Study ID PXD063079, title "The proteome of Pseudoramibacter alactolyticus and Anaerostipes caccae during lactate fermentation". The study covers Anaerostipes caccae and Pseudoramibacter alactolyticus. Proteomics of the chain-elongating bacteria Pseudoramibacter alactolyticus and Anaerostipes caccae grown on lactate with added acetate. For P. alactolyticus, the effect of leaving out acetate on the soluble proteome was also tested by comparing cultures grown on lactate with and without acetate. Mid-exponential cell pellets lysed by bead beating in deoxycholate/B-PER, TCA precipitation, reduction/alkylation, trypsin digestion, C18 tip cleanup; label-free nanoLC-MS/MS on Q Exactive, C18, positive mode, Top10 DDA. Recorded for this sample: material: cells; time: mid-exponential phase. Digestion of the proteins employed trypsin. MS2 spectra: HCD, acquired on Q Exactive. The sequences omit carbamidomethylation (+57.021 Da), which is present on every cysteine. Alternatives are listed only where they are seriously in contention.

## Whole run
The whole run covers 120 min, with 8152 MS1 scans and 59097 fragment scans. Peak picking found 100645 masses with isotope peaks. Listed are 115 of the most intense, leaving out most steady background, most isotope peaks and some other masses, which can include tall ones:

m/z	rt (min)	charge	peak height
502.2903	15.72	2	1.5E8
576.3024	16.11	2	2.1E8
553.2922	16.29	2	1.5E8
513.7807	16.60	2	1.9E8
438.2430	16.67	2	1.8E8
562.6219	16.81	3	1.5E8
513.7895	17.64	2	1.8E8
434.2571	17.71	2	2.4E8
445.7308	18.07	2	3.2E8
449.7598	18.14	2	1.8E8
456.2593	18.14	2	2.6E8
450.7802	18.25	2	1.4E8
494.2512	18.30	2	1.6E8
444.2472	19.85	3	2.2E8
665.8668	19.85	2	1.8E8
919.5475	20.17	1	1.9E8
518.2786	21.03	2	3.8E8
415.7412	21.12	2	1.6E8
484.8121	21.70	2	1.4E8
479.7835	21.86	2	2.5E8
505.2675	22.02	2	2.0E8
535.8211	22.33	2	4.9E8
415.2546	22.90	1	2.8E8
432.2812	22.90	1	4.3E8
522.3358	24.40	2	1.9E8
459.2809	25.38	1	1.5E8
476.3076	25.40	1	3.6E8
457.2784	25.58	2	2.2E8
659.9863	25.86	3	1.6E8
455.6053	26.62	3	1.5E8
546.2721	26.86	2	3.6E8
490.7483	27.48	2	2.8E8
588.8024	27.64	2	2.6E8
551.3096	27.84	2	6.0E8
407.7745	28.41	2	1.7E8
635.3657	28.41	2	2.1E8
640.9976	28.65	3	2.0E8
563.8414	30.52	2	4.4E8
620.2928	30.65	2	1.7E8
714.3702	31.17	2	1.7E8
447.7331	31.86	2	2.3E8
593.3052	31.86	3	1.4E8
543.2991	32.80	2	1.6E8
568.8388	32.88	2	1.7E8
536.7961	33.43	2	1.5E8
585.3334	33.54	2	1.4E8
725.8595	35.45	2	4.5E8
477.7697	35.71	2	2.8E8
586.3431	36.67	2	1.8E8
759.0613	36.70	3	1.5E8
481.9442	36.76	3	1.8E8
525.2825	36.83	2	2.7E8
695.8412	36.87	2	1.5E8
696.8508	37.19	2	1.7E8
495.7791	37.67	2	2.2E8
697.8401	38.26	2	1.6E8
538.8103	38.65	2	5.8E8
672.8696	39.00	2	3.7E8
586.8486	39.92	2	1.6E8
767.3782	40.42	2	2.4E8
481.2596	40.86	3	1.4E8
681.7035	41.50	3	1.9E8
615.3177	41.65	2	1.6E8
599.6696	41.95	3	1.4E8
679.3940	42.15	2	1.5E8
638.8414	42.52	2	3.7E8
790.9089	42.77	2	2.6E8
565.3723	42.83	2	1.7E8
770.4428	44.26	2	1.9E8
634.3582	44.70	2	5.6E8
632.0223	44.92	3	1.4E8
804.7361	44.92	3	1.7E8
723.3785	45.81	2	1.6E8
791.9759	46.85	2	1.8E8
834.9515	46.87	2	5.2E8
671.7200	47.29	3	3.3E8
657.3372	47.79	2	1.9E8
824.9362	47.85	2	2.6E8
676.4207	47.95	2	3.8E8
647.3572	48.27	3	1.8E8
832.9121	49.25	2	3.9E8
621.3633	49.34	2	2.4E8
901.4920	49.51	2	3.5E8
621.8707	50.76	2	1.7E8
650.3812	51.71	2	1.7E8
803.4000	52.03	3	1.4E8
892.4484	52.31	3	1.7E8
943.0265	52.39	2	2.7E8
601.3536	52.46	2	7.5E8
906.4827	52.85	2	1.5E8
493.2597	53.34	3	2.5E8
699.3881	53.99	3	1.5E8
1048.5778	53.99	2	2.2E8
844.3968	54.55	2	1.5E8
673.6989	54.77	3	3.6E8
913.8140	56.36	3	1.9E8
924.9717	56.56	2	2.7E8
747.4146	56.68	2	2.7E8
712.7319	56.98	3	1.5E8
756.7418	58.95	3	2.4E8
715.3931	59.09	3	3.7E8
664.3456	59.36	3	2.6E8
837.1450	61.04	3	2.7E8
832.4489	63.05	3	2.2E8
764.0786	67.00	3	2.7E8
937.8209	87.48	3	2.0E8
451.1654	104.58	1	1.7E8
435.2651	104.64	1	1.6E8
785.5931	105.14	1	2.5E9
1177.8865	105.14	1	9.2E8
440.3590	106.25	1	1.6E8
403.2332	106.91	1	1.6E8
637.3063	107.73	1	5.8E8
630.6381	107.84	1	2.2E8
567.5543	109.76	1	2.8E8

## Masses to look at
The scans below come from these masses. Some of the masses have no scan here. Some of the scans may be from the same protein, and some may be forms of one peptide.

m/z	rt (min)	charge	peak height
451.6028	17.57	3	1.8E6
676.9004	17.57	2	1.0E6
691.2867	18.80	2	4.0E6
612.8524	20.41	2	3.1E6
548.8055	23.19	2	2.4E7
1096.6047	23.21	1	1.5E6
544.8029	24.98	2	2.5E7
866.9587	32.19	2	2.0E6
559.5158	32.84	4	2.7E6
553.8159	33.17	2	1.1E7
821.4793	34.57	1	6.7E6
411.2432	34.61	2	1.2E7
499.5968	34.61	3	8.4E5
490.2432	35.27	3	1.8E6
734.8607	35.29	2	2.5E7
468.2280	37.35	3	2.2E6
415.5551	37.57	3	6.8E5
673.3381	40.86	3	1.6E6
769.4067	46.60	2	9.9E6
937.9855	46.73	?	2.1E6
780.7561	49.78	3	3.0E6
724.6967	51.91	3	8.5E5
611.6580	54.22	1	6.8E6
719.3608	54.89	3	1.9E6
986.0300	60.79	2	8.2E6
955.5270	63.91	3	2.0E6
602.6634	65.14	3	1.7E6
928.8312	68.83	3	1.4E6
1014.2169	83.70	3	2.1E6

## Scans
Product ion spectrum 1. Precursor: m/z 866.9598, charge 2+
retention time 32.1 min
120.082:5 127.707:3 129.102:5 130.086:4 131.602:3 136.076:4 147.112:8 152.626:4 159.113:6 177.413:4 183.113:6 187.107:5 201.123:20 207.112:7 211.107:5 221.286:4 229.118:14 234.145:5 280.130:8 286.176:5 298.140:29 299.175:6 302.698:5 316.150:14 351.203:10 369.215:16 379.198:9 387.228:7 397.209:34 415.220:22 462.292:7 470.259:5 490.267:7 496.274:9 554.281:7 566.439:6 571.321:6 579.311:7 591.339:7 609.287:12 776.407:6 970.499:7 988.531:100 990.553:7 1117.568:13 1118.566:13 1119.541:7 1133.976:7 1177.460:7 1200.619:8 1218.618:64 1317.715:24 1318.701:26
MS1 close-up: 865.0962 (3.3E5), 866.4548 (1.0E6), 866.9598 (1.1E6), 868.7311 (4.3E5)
Call: EVSVVTEPASAAETTLK at M+1 (firm)
Labelled peaks:
y1-H2O: 129.102
y1-NH3: 130.086
y1: 147.112
int. VS-CO: 159.113
int. VS: 187.107
a2: 201.123
b2-H2O: 211.107
b2: 229.118
int. VSV: 286.176
b3-H2O: 298.140
b3: 316.150
b4-H2O: 397.209
b4: 415.220
y4: 462.292
b5-H2O: 496.274
y5: 591.339
y10: 988.531
y11: 1117.568
y11 isotope: 1118.566
y12-H2O: 1200.619
y12: 1218.618

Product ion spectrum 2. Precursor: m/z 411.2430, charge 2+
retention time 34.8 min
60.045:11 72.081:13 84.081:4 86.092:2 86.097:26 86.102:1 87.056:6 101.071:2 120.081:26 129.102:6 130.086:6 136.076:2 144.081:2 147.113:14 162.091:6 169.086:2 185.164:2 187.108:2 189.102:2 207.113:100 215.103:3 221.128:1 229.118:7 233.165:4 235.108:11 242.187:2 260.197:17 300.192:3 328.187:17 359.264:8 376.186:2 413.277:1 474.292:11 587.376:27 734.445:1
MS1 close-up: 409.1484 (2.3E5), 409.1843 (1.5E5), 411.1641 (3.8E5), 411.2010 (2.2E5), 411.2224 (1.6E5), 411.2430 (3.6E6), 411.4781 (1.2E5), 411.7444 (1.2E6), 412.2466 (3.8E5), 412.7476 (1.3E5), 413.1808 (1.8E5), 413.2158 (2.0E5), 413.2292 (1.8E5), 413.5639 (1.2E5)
Call: SFIDVIK (firm)
Labelled peaks:
a1: 60.045
imm V: 72.081
imm K-NH3: 84.081
imm L/I: 86.097
imm F: 120.081
y1-H2O: 129.102
y1-NH3: 130.086
y1: 147.113
int. DV-CO: 187.108
a2: 207.113
int. DV: 215.103
int. ID: 229.118
b2: 235.108
y2-H2O: 242.187
y2: 260.197
int. IDV: 328.187
y3: 359.264
int. FID: 376.186
y4: 474.292
y5: 587.376
y6: 734.445

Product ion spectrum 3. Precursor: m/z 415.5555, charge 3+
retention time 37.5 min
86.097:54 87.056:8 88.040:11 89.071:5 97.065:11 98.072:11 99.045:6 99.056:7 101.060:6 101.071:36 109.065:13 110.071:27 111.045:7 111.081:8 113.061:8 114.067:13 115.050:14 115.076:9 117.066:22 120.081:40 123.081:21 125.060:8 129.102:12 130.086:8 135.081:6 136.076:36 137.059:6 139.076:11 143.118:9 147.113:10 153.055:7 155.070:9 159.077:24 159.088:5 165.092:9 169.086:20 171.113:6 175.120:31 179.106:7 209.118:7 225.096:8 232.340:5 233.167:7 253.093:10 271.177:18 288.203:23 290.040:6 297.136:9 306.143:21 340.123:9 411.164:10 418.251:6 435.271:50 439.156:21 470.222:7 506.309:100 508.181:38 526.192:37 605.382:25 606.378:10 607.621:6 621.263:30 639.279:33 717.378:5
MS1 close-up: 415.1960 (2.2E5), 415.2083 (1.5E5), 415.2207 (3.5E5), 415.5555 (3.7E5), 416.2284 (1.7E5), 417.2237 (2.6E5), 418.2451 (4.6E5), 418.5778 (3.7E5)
Call: DADHSIVAFIR at M+1 (firm)
Labelled peaks:
imm L/I: 86.097
a1: 88.040
imm H: 110.071
imm F: 120.081
int. VA-CO: 143.118
a2: 159.077
int. VA: 171.113
y1: 175.120
int. HS: 225.096
int. DH: 253.093
y2-NH3: 271.177
y2: 288.203
int. DHS: 340.123
a4: 411.164
y3-NH3: 418.251
y3: 435.271
b4: 439.156
y4: 506.309
b5-H2O: 508.181
b5: 526.192
y5: 605.382
b6-H2O: 621.263
b6: 639.279

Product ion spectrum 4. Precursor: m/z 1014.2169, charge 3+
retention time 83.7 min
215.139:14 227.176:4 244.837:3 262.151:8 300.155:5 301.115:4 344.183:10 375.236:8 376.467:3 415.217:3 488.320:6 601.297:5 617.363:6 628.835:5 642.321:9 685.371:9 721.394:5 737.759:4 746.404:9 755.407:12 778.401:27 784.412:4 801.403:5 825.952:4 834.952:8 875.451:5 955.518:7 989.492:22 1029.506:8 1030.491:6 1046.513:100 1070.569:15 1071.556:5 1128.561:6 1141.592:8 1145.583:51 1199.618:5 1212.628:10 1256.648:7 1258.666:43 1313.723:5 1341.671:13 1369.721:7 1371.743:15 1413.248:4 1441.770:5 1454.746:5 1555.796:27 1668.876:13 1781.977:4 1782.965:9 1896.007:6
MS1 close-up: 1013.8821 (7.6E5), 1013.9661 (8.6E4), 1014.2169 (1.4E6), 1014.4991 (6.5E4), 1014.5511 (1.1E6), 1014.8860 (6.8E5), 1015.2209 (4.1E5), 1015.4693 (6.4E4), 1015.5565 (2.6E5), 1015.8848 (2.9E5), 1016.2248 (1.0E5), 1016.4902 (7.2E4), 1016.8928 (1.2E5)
Call: TLEAADTVLREGIADIILVGNEEEILSR at M+1 (firm)
Labelled peaks:
b2: 215.139
int. II: 227.176
y2: 262.151
int. EGI: 300.155
int. GNE: 301.115
b3: 344.183
y3: 375.236
b4: 415.217
y4: 488.320
y5: 617.363
b12++: 628.835
b13++: 685.371
y6: 746.404
b15++: 778.401
b8: 801.403
b16++: 834.952
y7: 875.451
y8: 989.492
y9: 1046.513
y10-NH3: 1128.561
y10: 1145.583
b11: 1199.618
b12: 1256.648
y11: 1258.666
b13: 1369.721
y12: 1371.743
y26++: 1413.248
b15: 1555.796
b16: 1668.876
b17: 1781.977

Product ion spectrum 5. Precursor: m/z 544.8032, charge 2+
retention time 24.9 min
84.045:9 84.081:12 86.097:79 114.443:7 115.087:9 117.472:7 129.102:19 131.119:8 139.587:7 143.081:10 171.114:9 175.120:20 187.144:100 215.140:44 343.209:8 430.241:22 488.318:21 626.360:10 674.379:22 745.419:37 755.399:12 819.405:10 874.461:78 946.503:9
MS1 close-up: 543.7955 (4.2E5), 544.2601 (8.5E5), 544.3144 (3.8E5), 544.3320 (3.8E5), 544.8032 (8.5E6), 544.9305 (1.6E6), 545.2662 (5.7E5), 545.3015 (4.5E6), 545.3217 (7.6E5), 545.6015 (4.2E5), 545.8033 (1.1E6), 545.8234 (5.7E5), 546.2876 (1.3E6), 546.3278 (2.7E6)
Call: TLEAADTVLR (firm)
Labelled peaks:
imm E-H2O: 84.045
imm L/I: 86.097
int. AA-CO: 115.087
int. AA: 143.081
y1: 175.120
a2: 187.144
b2: 215.140
y4: 488.318
y6: 674.379
y7: 745.419
y8: 874.461

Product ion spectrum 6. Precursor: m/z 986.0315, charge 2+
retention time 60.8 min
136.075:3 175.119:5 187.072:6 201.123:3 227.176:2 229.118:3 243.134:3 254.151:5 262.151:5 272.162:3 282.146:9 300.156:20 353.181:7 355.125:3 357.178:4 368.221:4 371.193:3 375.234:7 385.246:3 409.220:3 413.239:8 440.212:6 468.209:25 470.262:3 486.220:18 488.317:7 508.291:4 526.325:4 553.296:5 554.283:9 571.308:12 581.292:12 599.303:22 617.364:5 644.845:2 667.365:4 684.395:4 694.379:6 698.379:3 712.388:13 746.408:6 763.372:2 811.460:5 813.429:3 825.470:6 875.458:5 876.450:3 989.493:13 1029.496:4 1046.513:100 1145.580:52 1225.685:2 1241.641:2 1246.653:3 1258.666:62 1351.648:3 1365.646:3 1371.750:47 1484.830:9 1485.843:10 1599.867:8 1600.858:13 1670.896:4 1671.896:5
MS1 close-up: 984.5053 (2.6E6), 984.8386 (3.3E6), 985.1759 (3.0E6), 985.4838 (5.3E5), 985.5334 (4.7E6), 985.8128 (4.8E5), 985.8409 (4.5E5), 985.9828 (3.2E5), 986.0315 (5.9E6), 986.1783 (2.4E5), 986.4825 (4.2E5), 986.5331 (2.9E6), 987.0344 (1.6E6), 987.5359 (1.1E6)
Call: EGIADIILVGNEEEILSR at M+1 (firm)
Labelled peaks:
y1: 175.119
b2: 187.072
int. LS: 201.123
int. II: 227.176
int. DI: 229.118
int. EI: 243.134
y2: 262.151
a3: 272.162
b3-H2O: 282.146
b3: 300.156
b4-H2O: 353.181
int. GIAD: 357.178
b4: 371.193
y3: 375.234
int. IADI: 413.239
b5-H2O: 468.209
b5: 486.220
y4: 488.317
a6: 571.308
b6-H2O: 581.292
b6: 599.303
y5: 617.364
a7: 684.395
b7-H2O: 694.379
b7: 712.388
y6: 746.408
b8: 825.470
y8: 989.493
y9: 1046.513
y10: 1145.580
y11-NH3: 1241.641
y11: 1258.666
y12: 1371.750
y13: 1484.830
y13 isotope: 1485.843
y14: 1599.867
y14 isotope: 1600.858
y15: 1670.896
y15 isotope: 1671.896

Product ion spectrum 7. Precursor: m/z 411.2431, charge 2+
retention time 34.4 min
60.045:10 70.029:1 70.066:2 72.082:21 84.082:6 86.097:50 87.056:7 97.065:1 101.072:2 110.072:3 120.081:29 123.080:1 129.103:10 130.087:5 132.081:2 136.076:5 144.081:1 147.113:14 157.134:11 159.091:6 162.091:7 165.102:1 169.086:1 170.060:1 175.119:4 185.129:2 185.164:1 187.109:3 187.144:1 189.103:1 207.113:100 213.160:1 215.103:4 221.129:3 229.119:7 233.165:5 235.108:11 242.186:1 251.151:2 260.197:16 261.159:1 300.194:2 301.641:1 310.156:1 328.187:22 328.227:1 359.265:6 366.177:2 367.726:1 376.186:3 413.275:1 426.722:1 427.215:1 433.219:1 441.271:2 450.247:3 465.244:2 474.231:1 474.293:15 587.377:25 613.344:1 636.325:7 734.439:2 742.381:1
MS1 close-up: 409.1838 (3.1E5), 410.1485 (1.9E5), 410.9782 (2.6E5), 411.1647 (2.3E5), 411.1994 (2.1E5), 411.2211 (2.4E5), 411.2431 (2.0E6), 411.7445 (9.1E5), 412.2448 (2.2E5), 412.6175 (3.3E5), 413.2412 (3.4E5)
The same precursor as scan 2 and at about the same time. Shared peaks include scan 2's b2, y1, y2, y3, y4, y5 and y6.
Call: SFIDVIK (firm)
Labelled peaks:
a1: 60.045
imm V: 72.082
imm K-NH3: 84.082
imm L/I: 86.097
imm F: 120.081
y1-H2O: 129.103
y1-NH3: 130.087
y1: 147.113
int. VI-CO: 185.164
int. DV-CO: 187.109
a2: 207.113
int. VI: 213.160
int. DV: 215.103
int. ID: 229.119
int. FI-CO: 233.165
b2: 235.108
y2-H2O: 242.186
y2: 260.197
int. FI: 261.159
int. IDV: 328.187
y3: 359.265
y6++: 367.726
int. FID: 376.186
int. IDVI: 441.271
y4: 474.293
y5: 587.377
y6: 734.439

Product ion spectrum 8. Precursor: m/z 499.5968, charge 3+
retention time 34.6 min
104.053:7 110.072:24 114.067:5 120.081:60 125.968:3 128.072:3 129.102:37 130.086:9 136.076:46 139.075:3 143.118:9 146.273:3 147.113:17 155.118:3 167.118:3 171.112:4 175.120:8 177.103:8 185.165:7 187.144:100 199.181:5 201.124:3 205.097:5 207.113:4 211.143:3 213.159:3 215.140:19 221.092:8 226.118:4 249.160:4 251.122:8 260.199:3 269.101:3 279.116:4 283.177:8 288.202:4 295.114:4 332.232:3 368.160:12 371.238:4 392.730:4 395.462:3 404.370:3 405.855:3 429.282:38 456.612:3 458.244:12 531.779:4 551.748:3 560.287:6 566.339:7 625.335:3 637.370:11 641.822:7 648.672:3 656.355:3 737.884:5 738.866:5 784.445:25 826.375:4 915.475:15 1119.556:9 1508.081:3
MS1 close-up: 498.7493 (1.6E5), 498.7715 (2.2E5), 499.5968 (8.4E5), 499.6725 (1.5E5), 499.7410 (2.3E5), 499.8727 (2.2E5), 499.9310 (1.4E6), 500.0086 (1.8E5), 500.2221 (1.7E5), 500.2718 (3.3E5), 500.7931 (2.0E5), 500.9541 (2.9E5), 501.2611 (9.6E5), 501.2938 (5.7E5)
Call: TLYGFMFAHPGKK (firm)
Labelled peaks:
imm M: 104.053
imm H: 110.072
imm F: 120.081
y1-H2O: 129.102
y1-NH3: 130.086
imm Y: 136.076
y1: 147.113
int. GF-CO: 177.103
a2: 187.144
int. GF: 205.097
b2: 215.140
int. YG: 221.092
int. FM-CO: 251.122
int. FM: 279.116
int. PGK: 283.177
y3: 332.232
int. YGF: 368.160
y7++: 392.730
y4: 429.282
y8++: 458.244
y9++: 531.779
y10++: 560.287
y5: 566.339
y6: 637.370
y11++: 641.822
y7: 784.445
y8: 915.475
y10: 1119.556

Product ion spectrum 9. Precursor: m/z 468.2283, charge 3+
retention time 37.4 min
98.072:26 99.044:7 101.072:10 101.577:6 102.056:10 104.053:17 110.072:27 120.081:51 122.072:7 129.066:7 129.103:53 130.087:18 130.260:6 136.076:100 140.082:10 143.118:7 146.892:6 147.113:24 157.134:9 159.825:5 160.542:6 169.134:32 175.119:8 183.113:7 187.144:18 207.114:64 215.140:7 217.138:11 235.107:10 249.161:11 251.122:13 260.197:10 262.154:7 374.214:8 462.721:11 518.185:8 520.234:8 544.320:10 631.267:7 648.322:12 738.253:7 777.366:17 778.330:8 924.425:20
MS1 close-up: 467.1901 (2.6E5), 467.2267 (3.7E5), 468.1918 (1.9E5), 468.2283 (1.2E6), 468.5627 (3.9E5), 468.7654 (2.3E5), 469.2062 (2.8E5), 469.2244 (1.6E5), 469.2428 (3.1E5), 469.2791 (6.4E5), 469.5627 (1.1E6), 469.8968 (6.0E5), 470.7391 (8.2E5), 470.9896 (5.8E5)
Call: AYLMFGCHYLK (fair)
Labelled peaks:
imm M: 104.053
imm H: 110.072
imm F: 120.081
y1-H2O: 129.103
y1-NH3: 130.087
imm Y: 136.076
y1: 147.113
a2: 207.114
b2: 235.107
y2: 260.197
y7++: 462.721
y6: 777.366
y7: 924.425

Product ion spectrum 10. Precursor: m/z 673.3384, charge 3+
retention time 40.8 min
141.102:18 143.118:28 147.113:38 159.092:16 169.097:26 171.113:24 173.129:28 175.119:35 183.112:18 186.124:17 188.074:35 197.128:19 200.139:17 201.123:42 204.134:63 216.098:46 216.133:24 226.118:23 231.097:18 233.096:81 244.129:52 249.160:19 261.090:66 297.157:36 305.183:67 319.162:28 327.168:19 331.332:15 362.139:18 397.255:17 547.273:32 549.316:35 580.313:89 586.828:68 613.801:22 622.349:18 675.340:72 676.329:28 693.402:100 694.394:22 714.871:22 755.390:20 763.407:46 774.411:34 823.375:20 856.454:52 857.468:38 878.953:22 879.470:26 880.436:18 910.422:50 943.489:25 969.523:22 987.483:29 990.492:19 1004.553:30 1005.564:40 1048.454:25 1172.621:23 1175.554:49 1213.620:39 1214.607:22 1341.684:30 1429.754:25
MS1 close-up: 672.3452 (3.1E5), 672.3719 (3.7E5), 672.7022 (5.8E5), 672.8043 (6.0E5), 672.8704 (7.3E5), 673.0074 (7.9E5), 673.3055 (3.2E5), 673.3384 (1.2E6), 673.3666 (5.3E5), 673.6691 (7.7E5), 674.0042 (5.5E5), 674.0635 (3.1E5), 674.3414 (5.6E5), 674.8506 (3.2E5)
Call: METNISKEDLYLFQTGK at M+1 (firm)
Labelled peaks:
y1: 147.113
y2-H2O: 186.124
y2: 204.134
a2: 233.096
b2: 261.090
y3: 305.183
b3: 362.139
y5: 580.313
y6: 693.402
y12++: 714.871
y7: 856.454
y15++: 878.953
y16++: 943.489
y8: 969.523
b9: 1048.454
y10: 1213.620
y11: 1341.684

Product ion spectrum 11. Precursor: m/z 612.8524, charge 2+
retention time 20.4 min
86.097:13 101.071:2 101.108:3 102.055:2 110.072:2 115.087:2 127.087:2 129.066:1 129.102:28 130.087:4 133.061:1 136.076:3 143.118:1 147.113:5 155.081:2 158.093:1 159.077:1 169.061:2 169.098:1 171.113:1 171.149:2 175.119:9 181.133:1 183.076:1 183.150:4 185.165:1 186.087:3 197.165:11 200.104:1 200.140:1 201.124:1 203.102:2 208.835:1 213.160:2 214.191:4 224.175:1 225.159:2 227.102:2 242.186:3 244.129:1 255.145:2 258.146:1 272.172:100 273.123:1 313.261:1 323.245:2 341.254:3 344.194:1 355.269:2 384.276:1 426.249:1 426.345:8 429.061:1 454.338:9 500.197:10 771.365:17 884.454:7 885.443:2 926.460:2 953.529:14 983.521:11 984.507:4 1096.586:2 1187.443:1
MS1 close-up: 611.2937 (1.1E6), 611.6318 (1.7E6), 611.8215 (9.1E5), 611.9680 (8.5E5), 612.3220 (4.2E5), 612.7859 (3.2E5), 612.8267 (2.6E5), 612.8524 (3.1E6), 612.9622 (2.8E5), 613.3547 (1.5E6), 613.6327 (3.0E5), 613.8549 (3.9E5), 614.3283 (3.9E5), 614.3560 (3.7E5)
Call: KIVLPETGDPR (firm)
Labelled peaks:
imm L/I: 86.097
a1: 101.108
imm E: 102.055
y1-NH3: 158.093
int. TG: 159.077
y1: 175.119
int. IV-CO: 185.165
int. IV: 213.160
a2: 214.191
b2-H2O: 224.175
b2-NH3: 225.159
int. PE: 227.102
b2: 242.186
y2-NH3: 255.145
y2: 272.172
a3: 313.261
b3-H2O: 323.245
b3: 341.254
a4: 426.345
b4: 454.338
int. PETGD: 500.197
y7: 771.365
y8: 884.454
b9: 953.529
y9: 983.521

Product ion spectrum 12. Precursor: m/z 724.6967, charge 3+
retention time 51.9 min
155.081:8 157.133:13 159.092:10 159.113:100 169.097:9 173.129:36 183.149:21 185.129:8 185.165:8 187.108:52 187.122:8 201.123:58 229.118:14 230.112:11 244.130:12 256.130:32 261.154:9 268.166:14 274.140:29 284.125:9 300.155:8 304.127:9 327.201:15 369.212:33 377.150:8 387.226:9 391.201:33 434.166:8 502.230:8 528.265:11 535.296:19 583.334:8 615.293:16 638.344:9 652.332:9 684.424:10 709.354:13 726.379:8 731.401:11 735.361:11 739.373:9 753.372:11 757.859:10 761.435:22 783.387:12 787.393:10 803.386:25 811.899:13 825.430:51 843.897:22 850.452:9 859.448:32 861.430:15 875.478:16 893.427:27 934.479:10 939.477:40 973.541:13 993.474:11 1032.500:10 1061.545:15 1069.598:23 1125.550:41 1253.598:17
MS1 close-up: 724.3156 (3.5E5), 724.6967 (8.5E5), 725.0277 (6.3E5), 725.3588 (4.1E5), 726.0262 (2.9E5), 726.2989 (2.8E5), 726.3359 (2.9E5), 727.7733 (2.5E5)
Call: SVSLVGDFNQWNPLSHPM[Oxidation]K (good)
Labelled peaks:
imm W: 159.092
a2: 159.113
b2-H2O: 169.097
int. SL-CO: 173.129
b2: 187.108
int. SL: 201.123
b3-H2O: 256.130
b3: 274.140
y3-CH4SO: 327.201
b4-H2O: 369.212
b4: 387.226
y3: 391.201
int. GDFN: 434.166
y4: 528.265
y5: 615.293
y12++: 757.859
y7-CH4SO: 761.435
b8-H2O: 787.393
y7: 825.430
y14++: 843.897
y15-CH4SO++: 861.430
y8-CH4SO: 875.478
y15++: 893.427
y8: 939.477
y17++: 993.474
y9: 1125.550
y10: 1253.598

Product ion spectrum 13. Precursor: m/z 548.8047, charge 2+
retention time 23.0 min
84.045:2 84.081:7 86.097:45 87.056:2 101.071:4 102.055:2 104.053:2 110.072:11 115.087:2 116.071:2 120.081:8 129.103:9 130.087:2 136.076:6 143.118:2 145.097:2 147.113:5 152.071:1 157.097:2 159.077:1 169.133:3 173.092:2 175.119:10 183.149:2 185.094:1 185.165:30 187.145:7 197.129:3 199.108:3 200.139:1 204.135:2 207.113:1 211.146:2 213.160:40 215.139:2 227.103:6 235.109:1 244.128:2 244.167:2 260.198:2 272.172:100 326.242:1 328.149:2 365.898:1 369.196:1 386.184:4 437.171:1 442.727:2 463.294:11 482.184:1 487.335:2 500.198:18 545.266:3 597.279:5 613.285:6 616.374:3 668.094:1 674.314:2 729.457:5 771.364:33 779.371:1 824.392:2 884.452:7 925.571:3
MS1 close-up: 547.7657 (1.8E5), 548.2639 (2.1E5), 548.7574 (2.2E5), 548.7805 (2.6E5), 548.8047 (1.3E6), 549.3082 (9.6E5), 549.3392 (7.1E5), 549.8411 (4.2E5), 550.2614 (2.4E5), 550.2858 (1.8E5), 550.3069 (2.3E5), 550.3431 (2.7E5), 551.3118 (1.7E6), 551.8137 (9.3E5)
Compared with scan 11, the neutral mass is about 128.10 Da lighter. Recurring here: that scan's y1, y2, y7 and y8. Shifted by that mass: scan 11's b3 to 213.160 (b2 here), b4 to 326.242 (b3 here).
Call: IVLPETGDPR (firm)
Labelled peaks:
imm E-H2O: 84.045
imm L/I: 86.097
imm E: 102.055
int. TG: 159.077
y1: 175.119
int. LP-CO: 183.149
a2: 185.165
int. PE-CO: 199.108
int. LP: 211.146
b2: 213.160
int. PE: 227.103
y2: 272.172
b3: 326.242
int. PET: 328.149
y7++: 386.184
y8++: 442.727
int. PETGD: 500.198
y5: 545.266
y6: 674.314
y7: 771.364
y8: 884.452

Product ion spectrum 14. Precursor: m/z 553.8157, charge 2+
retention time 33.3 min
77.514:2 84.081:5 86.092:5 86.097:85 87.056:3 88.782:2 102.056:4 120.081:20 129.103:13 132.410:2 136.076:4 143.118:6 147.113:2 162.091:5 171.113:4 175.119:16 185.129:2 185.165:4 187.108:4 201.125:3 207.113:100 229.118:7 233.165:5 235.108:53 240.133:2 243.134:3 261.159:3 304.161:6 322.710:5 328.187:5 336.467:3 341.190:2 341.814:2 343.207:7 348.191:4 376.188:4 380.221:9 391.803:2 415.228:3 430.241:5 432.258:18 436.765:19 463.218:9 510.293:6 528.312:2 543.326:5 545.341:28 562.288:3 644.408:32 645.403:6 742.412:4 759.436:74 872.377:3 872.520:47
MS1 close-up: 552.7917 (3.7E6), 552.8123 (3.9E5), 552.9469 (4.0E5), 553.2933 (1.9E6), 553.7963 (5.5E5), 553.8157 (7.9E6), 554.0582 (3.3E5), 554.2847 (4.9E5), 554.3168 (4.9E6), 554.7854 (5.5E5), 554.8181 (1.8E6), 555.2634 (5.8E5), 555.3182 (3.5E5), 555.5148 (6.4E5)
Compared with scan 7, this peptide measures about 285.15 Da heavier. Shared peaks include that scan's b2. Shifted by that mass: scan 7's y1 to 432.258 (y3 here), y2 to 545.341 (y4 here), y3 to 644.408 (y5 here), y4 to 759.436 (y6 here), y5 to 872.520 (y7 here).
Call: SFIDVIKER (firm)
Labelled peaks:
imm K-NH3: 84.081
imm L/I: 86.097
imm E: 102.056
imm F: 120.081
y1: 175.119
int. ID-CO: 201.125
a2: 207.113
int. ID: 229.118
int. FI-CO: 233.165
b2: 235.108
int. FI: 261.159
y2: 304.161
y5++: 322.710
int. IDV: 328.187
b3: 348.191
int. FID: 376.188
y6++: 380.221
y3-NH3: 415.228
y3: 432.258
y7++: 436.765
b4: 463.218
y8++: 510.293
y4-NH3: 528.312
y4: 545.341
b5: 562.288
y5: 644.408
y6-NH3: 742.412
y6: 759.436
y7: 872.520

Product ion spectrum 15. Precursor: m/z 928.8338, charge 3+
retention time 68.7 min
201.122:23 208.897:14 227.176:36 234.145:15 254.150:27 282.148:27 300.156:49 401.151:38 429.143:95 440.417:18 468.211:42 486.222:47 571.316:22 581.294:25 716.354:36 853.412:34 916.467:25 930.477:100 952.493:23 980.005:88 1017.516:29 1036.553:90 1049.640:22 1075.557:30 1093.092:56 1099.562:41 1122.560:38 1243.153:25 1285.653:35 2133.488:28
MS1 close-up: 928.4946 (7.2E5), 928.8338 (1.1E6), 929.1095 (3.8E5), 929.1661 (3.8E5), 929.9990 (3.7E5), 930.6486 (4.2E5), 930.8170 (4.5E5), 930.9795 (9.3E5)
Call: EGIADIILVGNEEEILSRAEGLDLSK at M+1 (good)
Labelled peaks:
int. LS: 201.122
int. II: 227.176
y2: 234.145
b3-H2O: 282.148
b3: 300.156
b5-H2O: 468.211
b5: 486.222
b6-H2O: 581.294
y17++: 930.477
y18++: 980.005
y19++: 1036.553
y10: 1075.557
y20++: 1093.092

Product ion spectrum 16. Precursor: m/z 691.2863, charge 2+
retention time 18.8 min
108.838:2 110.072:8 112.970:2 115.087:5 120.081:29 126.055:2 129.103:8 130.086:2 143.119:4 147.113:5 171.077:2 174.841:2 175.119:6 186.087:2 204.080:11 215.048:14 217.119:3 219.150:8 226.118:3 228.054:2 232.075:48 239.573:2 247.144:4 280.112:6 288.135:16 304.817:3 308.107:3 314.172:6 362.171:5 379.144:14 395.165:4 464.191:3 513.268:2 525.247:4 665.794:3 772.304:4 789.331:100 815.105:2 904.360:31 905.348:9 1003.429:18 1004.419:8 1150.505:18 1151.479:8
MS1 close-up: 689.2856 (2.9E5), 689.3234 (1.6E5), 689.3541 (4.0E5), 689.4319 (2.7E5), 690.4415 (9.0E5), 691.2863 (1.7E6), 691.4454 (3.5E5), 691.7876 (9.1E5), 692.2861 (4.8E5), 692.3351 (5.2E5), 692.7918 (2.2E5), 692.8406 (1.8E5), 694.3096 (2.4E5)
Call: ACFVDPNNCER (firm)
Labelled peaks:
imm F: 120.081
y1: 175.119
a2: 204.080
int. FV-CO: 219.150
b2: 232.075
int. FV: 247.144
int. CF-CO: 280.112
int. CF: 308.107
int. FVD: 362.171
b3: 379.144
y6++: 395.165
y3: 464.191
y6-NH3: 772.304
y6: 789.331
y7: 904.360
y8: 1003.429
y9: 1150.505

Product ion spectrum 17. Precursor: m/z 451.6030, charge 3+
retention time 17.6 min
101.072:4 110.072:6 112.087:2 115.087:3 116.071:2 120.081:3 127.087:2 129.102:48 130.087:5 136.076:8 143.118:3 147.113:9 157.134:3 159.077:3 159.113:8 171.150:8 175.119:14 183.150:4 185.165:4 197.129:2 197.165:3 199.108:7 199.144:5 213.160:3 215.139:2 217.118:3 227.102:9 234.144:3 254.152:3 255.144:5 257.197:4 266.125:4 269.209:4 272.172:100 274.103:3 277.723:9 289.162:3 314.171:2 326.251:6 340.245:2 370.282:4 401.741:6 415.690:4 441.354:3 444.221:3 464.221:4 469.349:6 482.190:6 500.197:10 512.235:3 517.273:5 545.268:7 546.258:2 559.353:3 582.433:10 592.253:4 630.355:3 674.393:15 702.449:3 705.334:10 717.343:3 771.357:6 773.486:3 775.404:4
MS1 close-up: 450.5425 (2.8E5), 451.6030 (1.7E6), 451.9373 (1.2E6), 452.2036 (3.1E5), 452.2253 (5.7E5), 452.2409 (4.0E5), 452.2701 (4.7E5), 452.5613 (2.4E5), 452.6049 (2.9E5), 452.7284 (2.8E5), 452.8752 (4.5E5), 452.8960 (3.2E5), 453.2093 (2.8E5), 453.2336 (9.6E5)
Against scan 11, this peptide measures about 128.10 Da heavier. The peaks in common include that scan's y1, y2 and y7. Moved by the same mass: scan 11's b2 to 370.282 (b3 here), b3 to 469.349 (b4 here), b4 to 582.433 (b5 here).
Call: KKIVLPETGDPR (firm)
Labelled peaks:
imm R-NH3: 112.087
b2++: 129.102
int. TG: 159.077
y1: 175.119
int. IV-CO: 185.165
int. PE-CO: 199.108
int. IV: 213.160
int. PE: 227.102
y2-NH3: 255.144
b2: 257.197
y2: 272.172
int. TGD: 274.103
b6++: 340.245
b3: 370.282
a4: 441.354
y4: 444.221
b4: 469.349
int. PETGD: 500.197
y5: 545.268
b5: 582.433
y7: 771.357

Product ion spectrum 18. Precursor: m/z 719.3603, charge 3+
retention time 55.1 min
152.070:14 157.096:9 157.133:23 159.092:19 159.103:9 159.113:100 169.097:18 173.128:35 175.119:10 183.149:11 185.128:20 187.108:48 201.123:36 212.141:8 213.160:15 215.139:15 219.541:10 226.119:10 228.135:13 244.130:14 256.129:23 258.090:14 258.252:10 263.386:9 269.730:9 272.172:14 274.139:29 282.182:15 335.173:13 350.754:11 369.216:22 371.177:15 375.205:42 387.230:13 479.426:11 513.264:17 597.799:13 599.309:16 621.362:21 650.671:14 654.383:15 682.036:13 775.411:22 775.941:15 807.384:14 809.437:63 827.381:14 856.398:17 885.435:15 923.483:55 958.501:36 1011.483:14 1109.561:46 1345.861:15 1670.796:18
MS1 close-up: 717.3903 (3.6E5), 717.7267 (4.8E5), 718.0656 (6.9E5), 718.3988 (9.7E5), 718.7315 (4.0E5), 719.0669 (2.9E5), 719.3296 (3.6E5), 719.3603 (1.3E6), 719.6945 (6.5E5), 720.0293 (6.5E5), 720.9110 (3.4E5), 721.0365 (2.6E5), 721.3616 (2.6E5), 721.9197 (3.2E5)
Against scan 12, this peptide measures about 16.01 Da lighter. The peaks in common include scan 12's b2, b3 and b4. Shifted by that mass, divided by the ion's charge: that scan's y7 to 809.437, y8 to 923.483, y9 to 1109.561, y15++ to 885.435.
Call: SVSLVGDFNQWNPLSHPMK (firm)
Labelled peaks:
int. VG: 157.096
imm W: 159.092
a2: 159.113
b2-H2O: 169.097
int. SL-CO: 173.128
b2: 187.108
int. SL: 201.123
int. LV: 213.160
b3-H2O: 256.129
b3: 274.139
b4-H2O: 369.216
y3: 375.205
b4: 387.230
y5: 599.309
y13++: 807.384
y7: 809.437
y14-NH3++: 827.381
y15++: 885.435
y8: 923.483
y9: 1109.561
y14: 1670.796

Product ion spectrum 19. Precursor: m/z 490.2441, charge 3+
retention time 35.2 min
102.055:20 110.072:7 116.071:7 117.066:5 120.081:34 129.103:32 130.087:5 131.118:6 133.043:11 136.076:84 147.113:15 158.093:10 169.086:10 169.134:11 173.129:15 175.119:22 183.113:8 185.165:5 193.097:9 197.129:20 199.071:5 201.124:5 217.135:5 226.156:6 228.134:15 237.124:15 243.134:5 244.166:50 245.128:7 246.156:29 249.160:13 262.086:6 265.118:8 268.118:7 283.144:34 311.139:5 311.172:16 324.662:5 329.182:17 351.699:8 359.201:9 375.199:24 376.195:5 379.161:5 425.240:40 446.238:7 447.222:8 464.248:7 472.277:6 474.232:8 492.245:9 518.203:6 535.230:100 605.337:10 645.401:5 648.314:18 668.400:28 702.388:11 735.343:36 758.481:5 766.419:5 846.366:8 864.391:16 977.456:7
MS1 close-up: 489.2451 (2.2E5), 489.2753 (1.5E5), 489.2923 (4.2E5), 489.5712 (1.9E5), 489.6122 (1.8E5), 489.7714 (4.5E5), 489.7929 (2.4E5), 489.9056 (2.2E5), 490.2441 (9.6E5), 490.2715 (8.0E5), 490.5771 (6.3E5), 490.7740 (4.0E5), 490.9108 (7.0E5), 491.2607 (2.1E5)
Call: LNTYIESLCEAR (firm)
Labelled peaks:
imm E: 102.055
imm C(cam): 133.043
imm Y: 136.076
y1-NH3: 158.093
int. SL-CO: 173.129
y1: 175.119
int. SL-H2O: 183.113
int. SL: 201.124
b2: 228.134
int. TY-CO: 237.124
int. IE: 243.134
y2: 246.156
int. TY: 265.118
y4++: 268.118
b3-H2O: 311.172
y5++: 324.662
b3: 329.182
y3: 375.199
int. NTY: 379.161
a4: 464.248
b4-H2O: 474.232
b4: 492.245
y4-NH3: 518.203
y4: 535.230
y5: 648.314
y6: 735.343
y7: 864.391

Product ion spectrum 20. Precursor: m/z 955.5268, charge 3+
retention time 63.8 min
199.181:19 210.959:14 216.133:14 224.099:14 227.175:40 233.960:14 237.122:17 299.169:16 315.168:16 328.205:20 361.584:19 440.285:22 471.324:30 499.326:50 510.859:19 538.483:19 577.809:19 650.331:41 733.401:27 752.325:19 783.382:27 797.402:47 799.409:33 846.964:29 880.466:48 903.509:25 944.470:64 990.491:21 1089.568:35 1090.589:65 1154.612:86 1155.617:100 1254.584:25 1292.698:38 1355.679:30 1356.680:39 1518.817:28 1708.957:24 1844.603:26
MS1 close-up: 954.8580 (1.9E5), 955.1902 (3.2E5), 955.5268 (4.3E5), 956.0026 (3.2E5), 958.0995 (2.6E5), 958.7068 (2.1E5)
Call: SKGLLPEDAKEILLSNPLFFGATM[Oxidation]VR at M+2 (good)
Labelled peaks:
b2: 216.133
int. DAK: 315.168
b5: 499.326
y10++: 577.809
y6: 650.331
y7-CH4SO: 733.401
y7: 797.402
y8-CH4SO: 880.466
b17++: 903.509
y8: 944.470
y10: 1154.612
y10 isotope: 1155.617
y12: 1355.679
y12 isotope: 1356.680
b16: 1708.957

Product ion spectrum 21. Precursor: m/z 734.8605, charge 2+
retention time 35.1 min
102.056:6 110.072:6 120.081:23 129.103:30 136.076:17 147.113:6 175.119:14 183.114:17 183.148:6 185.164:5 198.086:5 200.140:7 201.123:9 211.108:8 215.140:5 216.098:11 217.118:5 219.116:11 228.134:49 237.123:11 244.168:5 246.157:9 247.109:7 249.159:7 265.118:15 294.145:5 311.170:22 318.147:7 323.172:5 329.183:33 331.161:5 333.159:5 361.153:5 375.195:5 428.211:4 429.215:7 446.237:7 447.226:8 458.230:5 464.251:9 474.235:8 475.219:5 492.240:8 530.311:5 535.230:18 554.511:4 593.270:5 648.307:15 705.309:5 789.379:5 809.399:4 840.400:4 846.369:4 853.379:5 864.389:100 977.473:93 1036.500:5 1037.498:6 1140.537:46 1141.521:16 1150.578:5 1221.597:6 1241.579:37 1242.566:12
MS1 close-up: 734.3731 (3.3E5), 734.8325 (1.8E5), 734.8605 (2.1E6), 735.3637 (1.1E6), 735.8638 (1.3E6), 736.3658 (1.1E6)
Same neutral mass as scan 19, at another charge and at about the same time. The peaks in common include that scan's b2, b3, y1, y2, y3, y4 and y7.
Call: LNTYIESLCEAR (firm)
Labelled peaks:
imm E: 102.056
imm Y: 136.076
y1: 175.119
int. SL-H2O: 183.114
int. NT-H2O: 198.086
a2: 200.140
int. SL: 201.123
b2-NH3: 211.108
int. NT: 216.098
b2: 228.134
int. TY-CO: 237.123
y2: 246.157
int. TY-H2O: 247.109
int. TY: 265.118
b3-H2O: 311.170
b3: 329.183
int. SLC: 361.153
y3: 375.195
b4-H2O: 474.235
b4-NH3: 475.219
y4: 535.230
y7: 864.389
y8: 977.473
y9: 1140.537
y10: 1241.579

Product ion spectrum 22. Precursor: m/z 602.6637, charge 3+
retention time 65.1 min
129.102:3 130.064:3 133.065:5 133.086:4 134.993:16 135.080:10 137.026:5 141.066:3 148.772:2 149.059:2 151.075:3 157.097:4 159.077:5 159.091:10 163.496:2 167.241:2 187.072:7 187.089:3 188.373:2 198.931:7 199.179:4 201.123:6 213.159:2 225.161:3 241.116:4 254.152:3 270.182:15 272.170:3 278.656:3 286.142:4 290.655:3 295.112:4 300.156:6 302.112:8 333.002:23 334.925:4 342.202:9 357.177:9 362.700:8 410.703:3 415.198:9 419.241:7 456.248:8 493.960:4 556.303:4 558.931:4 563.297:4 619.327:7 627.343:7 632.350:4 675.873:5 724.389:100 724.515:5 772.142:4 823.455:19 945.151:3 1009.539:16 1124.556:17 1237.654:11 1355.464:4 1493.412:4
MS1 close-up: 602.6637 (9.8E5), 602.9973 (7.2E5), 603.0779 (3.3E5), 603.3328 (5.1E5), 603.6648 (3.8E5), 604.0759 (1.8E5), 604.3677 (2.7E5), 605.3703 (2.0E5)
Call: ADIGVILDWVPAHFPR (firm)
Labelled peaks:
int. GV-CO: 129.102
int. GV: 157.097
a2: 159.077
imm W: 159.091
b2: 187.072
int. VI: 213.159
int. IGV: 270.182
y2: 272.170
y4++: 278.656
int. DIG: 286.142
b3: 300.156
int. DW: 302.112
int. ILD: 342.202
b4: 357.177
y6++: 362.700
int. LDW: 415.198
y3: 419.241
b5: 456.248
y4: 556.303
y10++: 619.327
y5: 627.343
y11++: 675.873
y6: 724.389
y7: 823.455
y8: 1009.539
y9: 1124.556
y10: 1237.654

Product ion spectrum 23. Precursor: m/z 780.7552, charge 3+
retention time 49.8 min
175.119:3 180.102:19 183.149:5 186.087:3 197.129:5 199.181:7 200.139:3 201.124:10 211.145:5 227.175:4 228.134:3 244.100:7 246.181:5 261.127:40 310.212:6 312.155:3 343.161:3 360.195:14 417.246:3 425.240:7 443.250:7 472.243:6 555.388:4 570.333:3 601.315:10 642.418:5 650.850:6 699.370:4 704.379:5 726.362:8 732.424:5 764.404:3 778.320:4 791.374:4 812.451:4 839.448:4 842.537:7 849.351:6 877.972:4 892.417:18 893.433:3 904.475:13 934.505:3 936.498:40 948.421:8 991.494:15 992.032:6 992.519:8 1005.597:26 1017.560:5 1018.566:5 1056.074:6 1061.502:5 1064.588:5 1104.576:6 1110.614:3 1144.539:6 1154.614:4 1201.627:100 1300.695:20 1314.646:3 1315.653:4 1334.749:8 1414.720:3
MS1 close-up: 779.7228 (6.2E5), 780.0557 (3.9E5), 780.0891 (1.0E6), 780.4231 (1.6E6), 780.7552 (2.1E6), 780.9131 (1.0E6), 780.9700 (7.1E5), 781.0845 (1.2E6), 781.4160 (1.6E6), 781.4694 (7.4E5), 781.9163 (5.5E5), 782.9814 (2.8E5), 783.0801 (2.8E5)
Call: NAYEHYAVITLKPLSAVMYR at M+1 (good)
Labelled peaks:
y1: 175.119
b2: 186.087
y6: 726.362
b6: 778.320
y7: 839.448
b7: 849.351
b16-NH3++: 877.972
y8: 936.498
b8: 948.421
b18-H2O++: 992.519
b9: 1061.502
y9: 1064.588
y19-NH3++: 1104.576
b10-H2O: 1144.539

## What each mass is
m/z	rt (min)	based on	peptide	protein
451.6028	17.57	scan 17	KKIVLPETGDPR	pta
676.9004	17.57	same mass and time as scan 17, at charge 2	KKIVLPETGDPR	pta
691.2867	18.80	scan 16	ACFVDPNNCER	pta
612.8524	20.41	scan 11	KIVLPETGDPR	pta
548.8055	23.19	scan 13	IVLPETGDPR	pta
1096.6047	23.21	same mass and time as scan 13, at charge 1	IVLPETGDPR	pta
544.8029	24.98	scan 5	TLEAADTVLR	pta
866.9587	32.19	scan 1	EVSVVTEPASAAETTLK at M+1	glgB
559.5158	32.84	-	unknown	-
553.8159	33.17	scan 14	SFIDVIKER	pta
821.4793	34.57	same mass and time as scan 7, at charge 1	SFIDVIK	pta
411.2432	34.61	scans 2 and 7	SFIDVIK	pta
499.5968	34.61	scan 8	TLYGFMFAHPGKK	glgB
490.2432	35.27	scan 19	LNTYIESLCEAR	pta
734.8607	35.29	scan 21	LNTYIESLCEAR	pta
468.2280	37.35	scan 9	AYLMFGCHYLK (uncertain)	glgB, if the peptide is right
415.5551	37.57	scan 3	DADHSIVAFIR at M+1	glgB
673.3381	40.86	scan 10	METNISKEDLYLFQTGK at M+1	glgB
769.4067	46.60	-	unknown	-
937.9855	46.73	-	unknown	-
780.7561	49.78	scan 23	NAYEHYAVITLKPLSAVMYR at M+1	glgB
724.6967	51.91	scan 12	SVSLVGDFNQWNPLSHPM[Oxidation]K	glgB
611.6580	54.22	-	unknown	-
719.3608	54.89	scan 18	SVSLVGDFNQWNPLSHPMK	glgB
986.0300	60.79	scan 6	EGIADIILVGNEEEILSR at M+1	pta
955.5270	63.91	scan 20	SKGLLPEDAKEILLSNPLFFGATM[Oxidation]VR at M+2	pta
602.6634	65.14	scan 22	ADIGVILDWVPAHFPR	glgB
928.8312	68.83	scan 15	EGIADIILVGNEEEILSRAEGLDLSK at M+1	pta
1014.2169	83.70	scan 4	TLEAADTVLREGIADIILVGNEEEILSR at M+1	pta

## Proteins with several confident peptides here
- Scans 1, 3, 8, 10, 12, 18, 22 and 23: 7 peptides of 1,4-alpha-glucan branching enzyme GlgB (glgB, B0M9W1, Anaerostipes caccae). These scans cover residues 1-17, 47-65, 231-246, 456-468, 536-546, 617-636 and 678-694 of its 766 residues. Scan 9 may belong here too.
- Scans 2, 4, 5, 6, 7, 11, 13, 14, 15, 16, 17, 19, 20 and 21: 12 peptides of Phosphate acetyltransferase (pta, B0M9X1, Anaerostipes caccae). These scans cover residues 2-10, 16-86 and 88-113 of its 334 residues.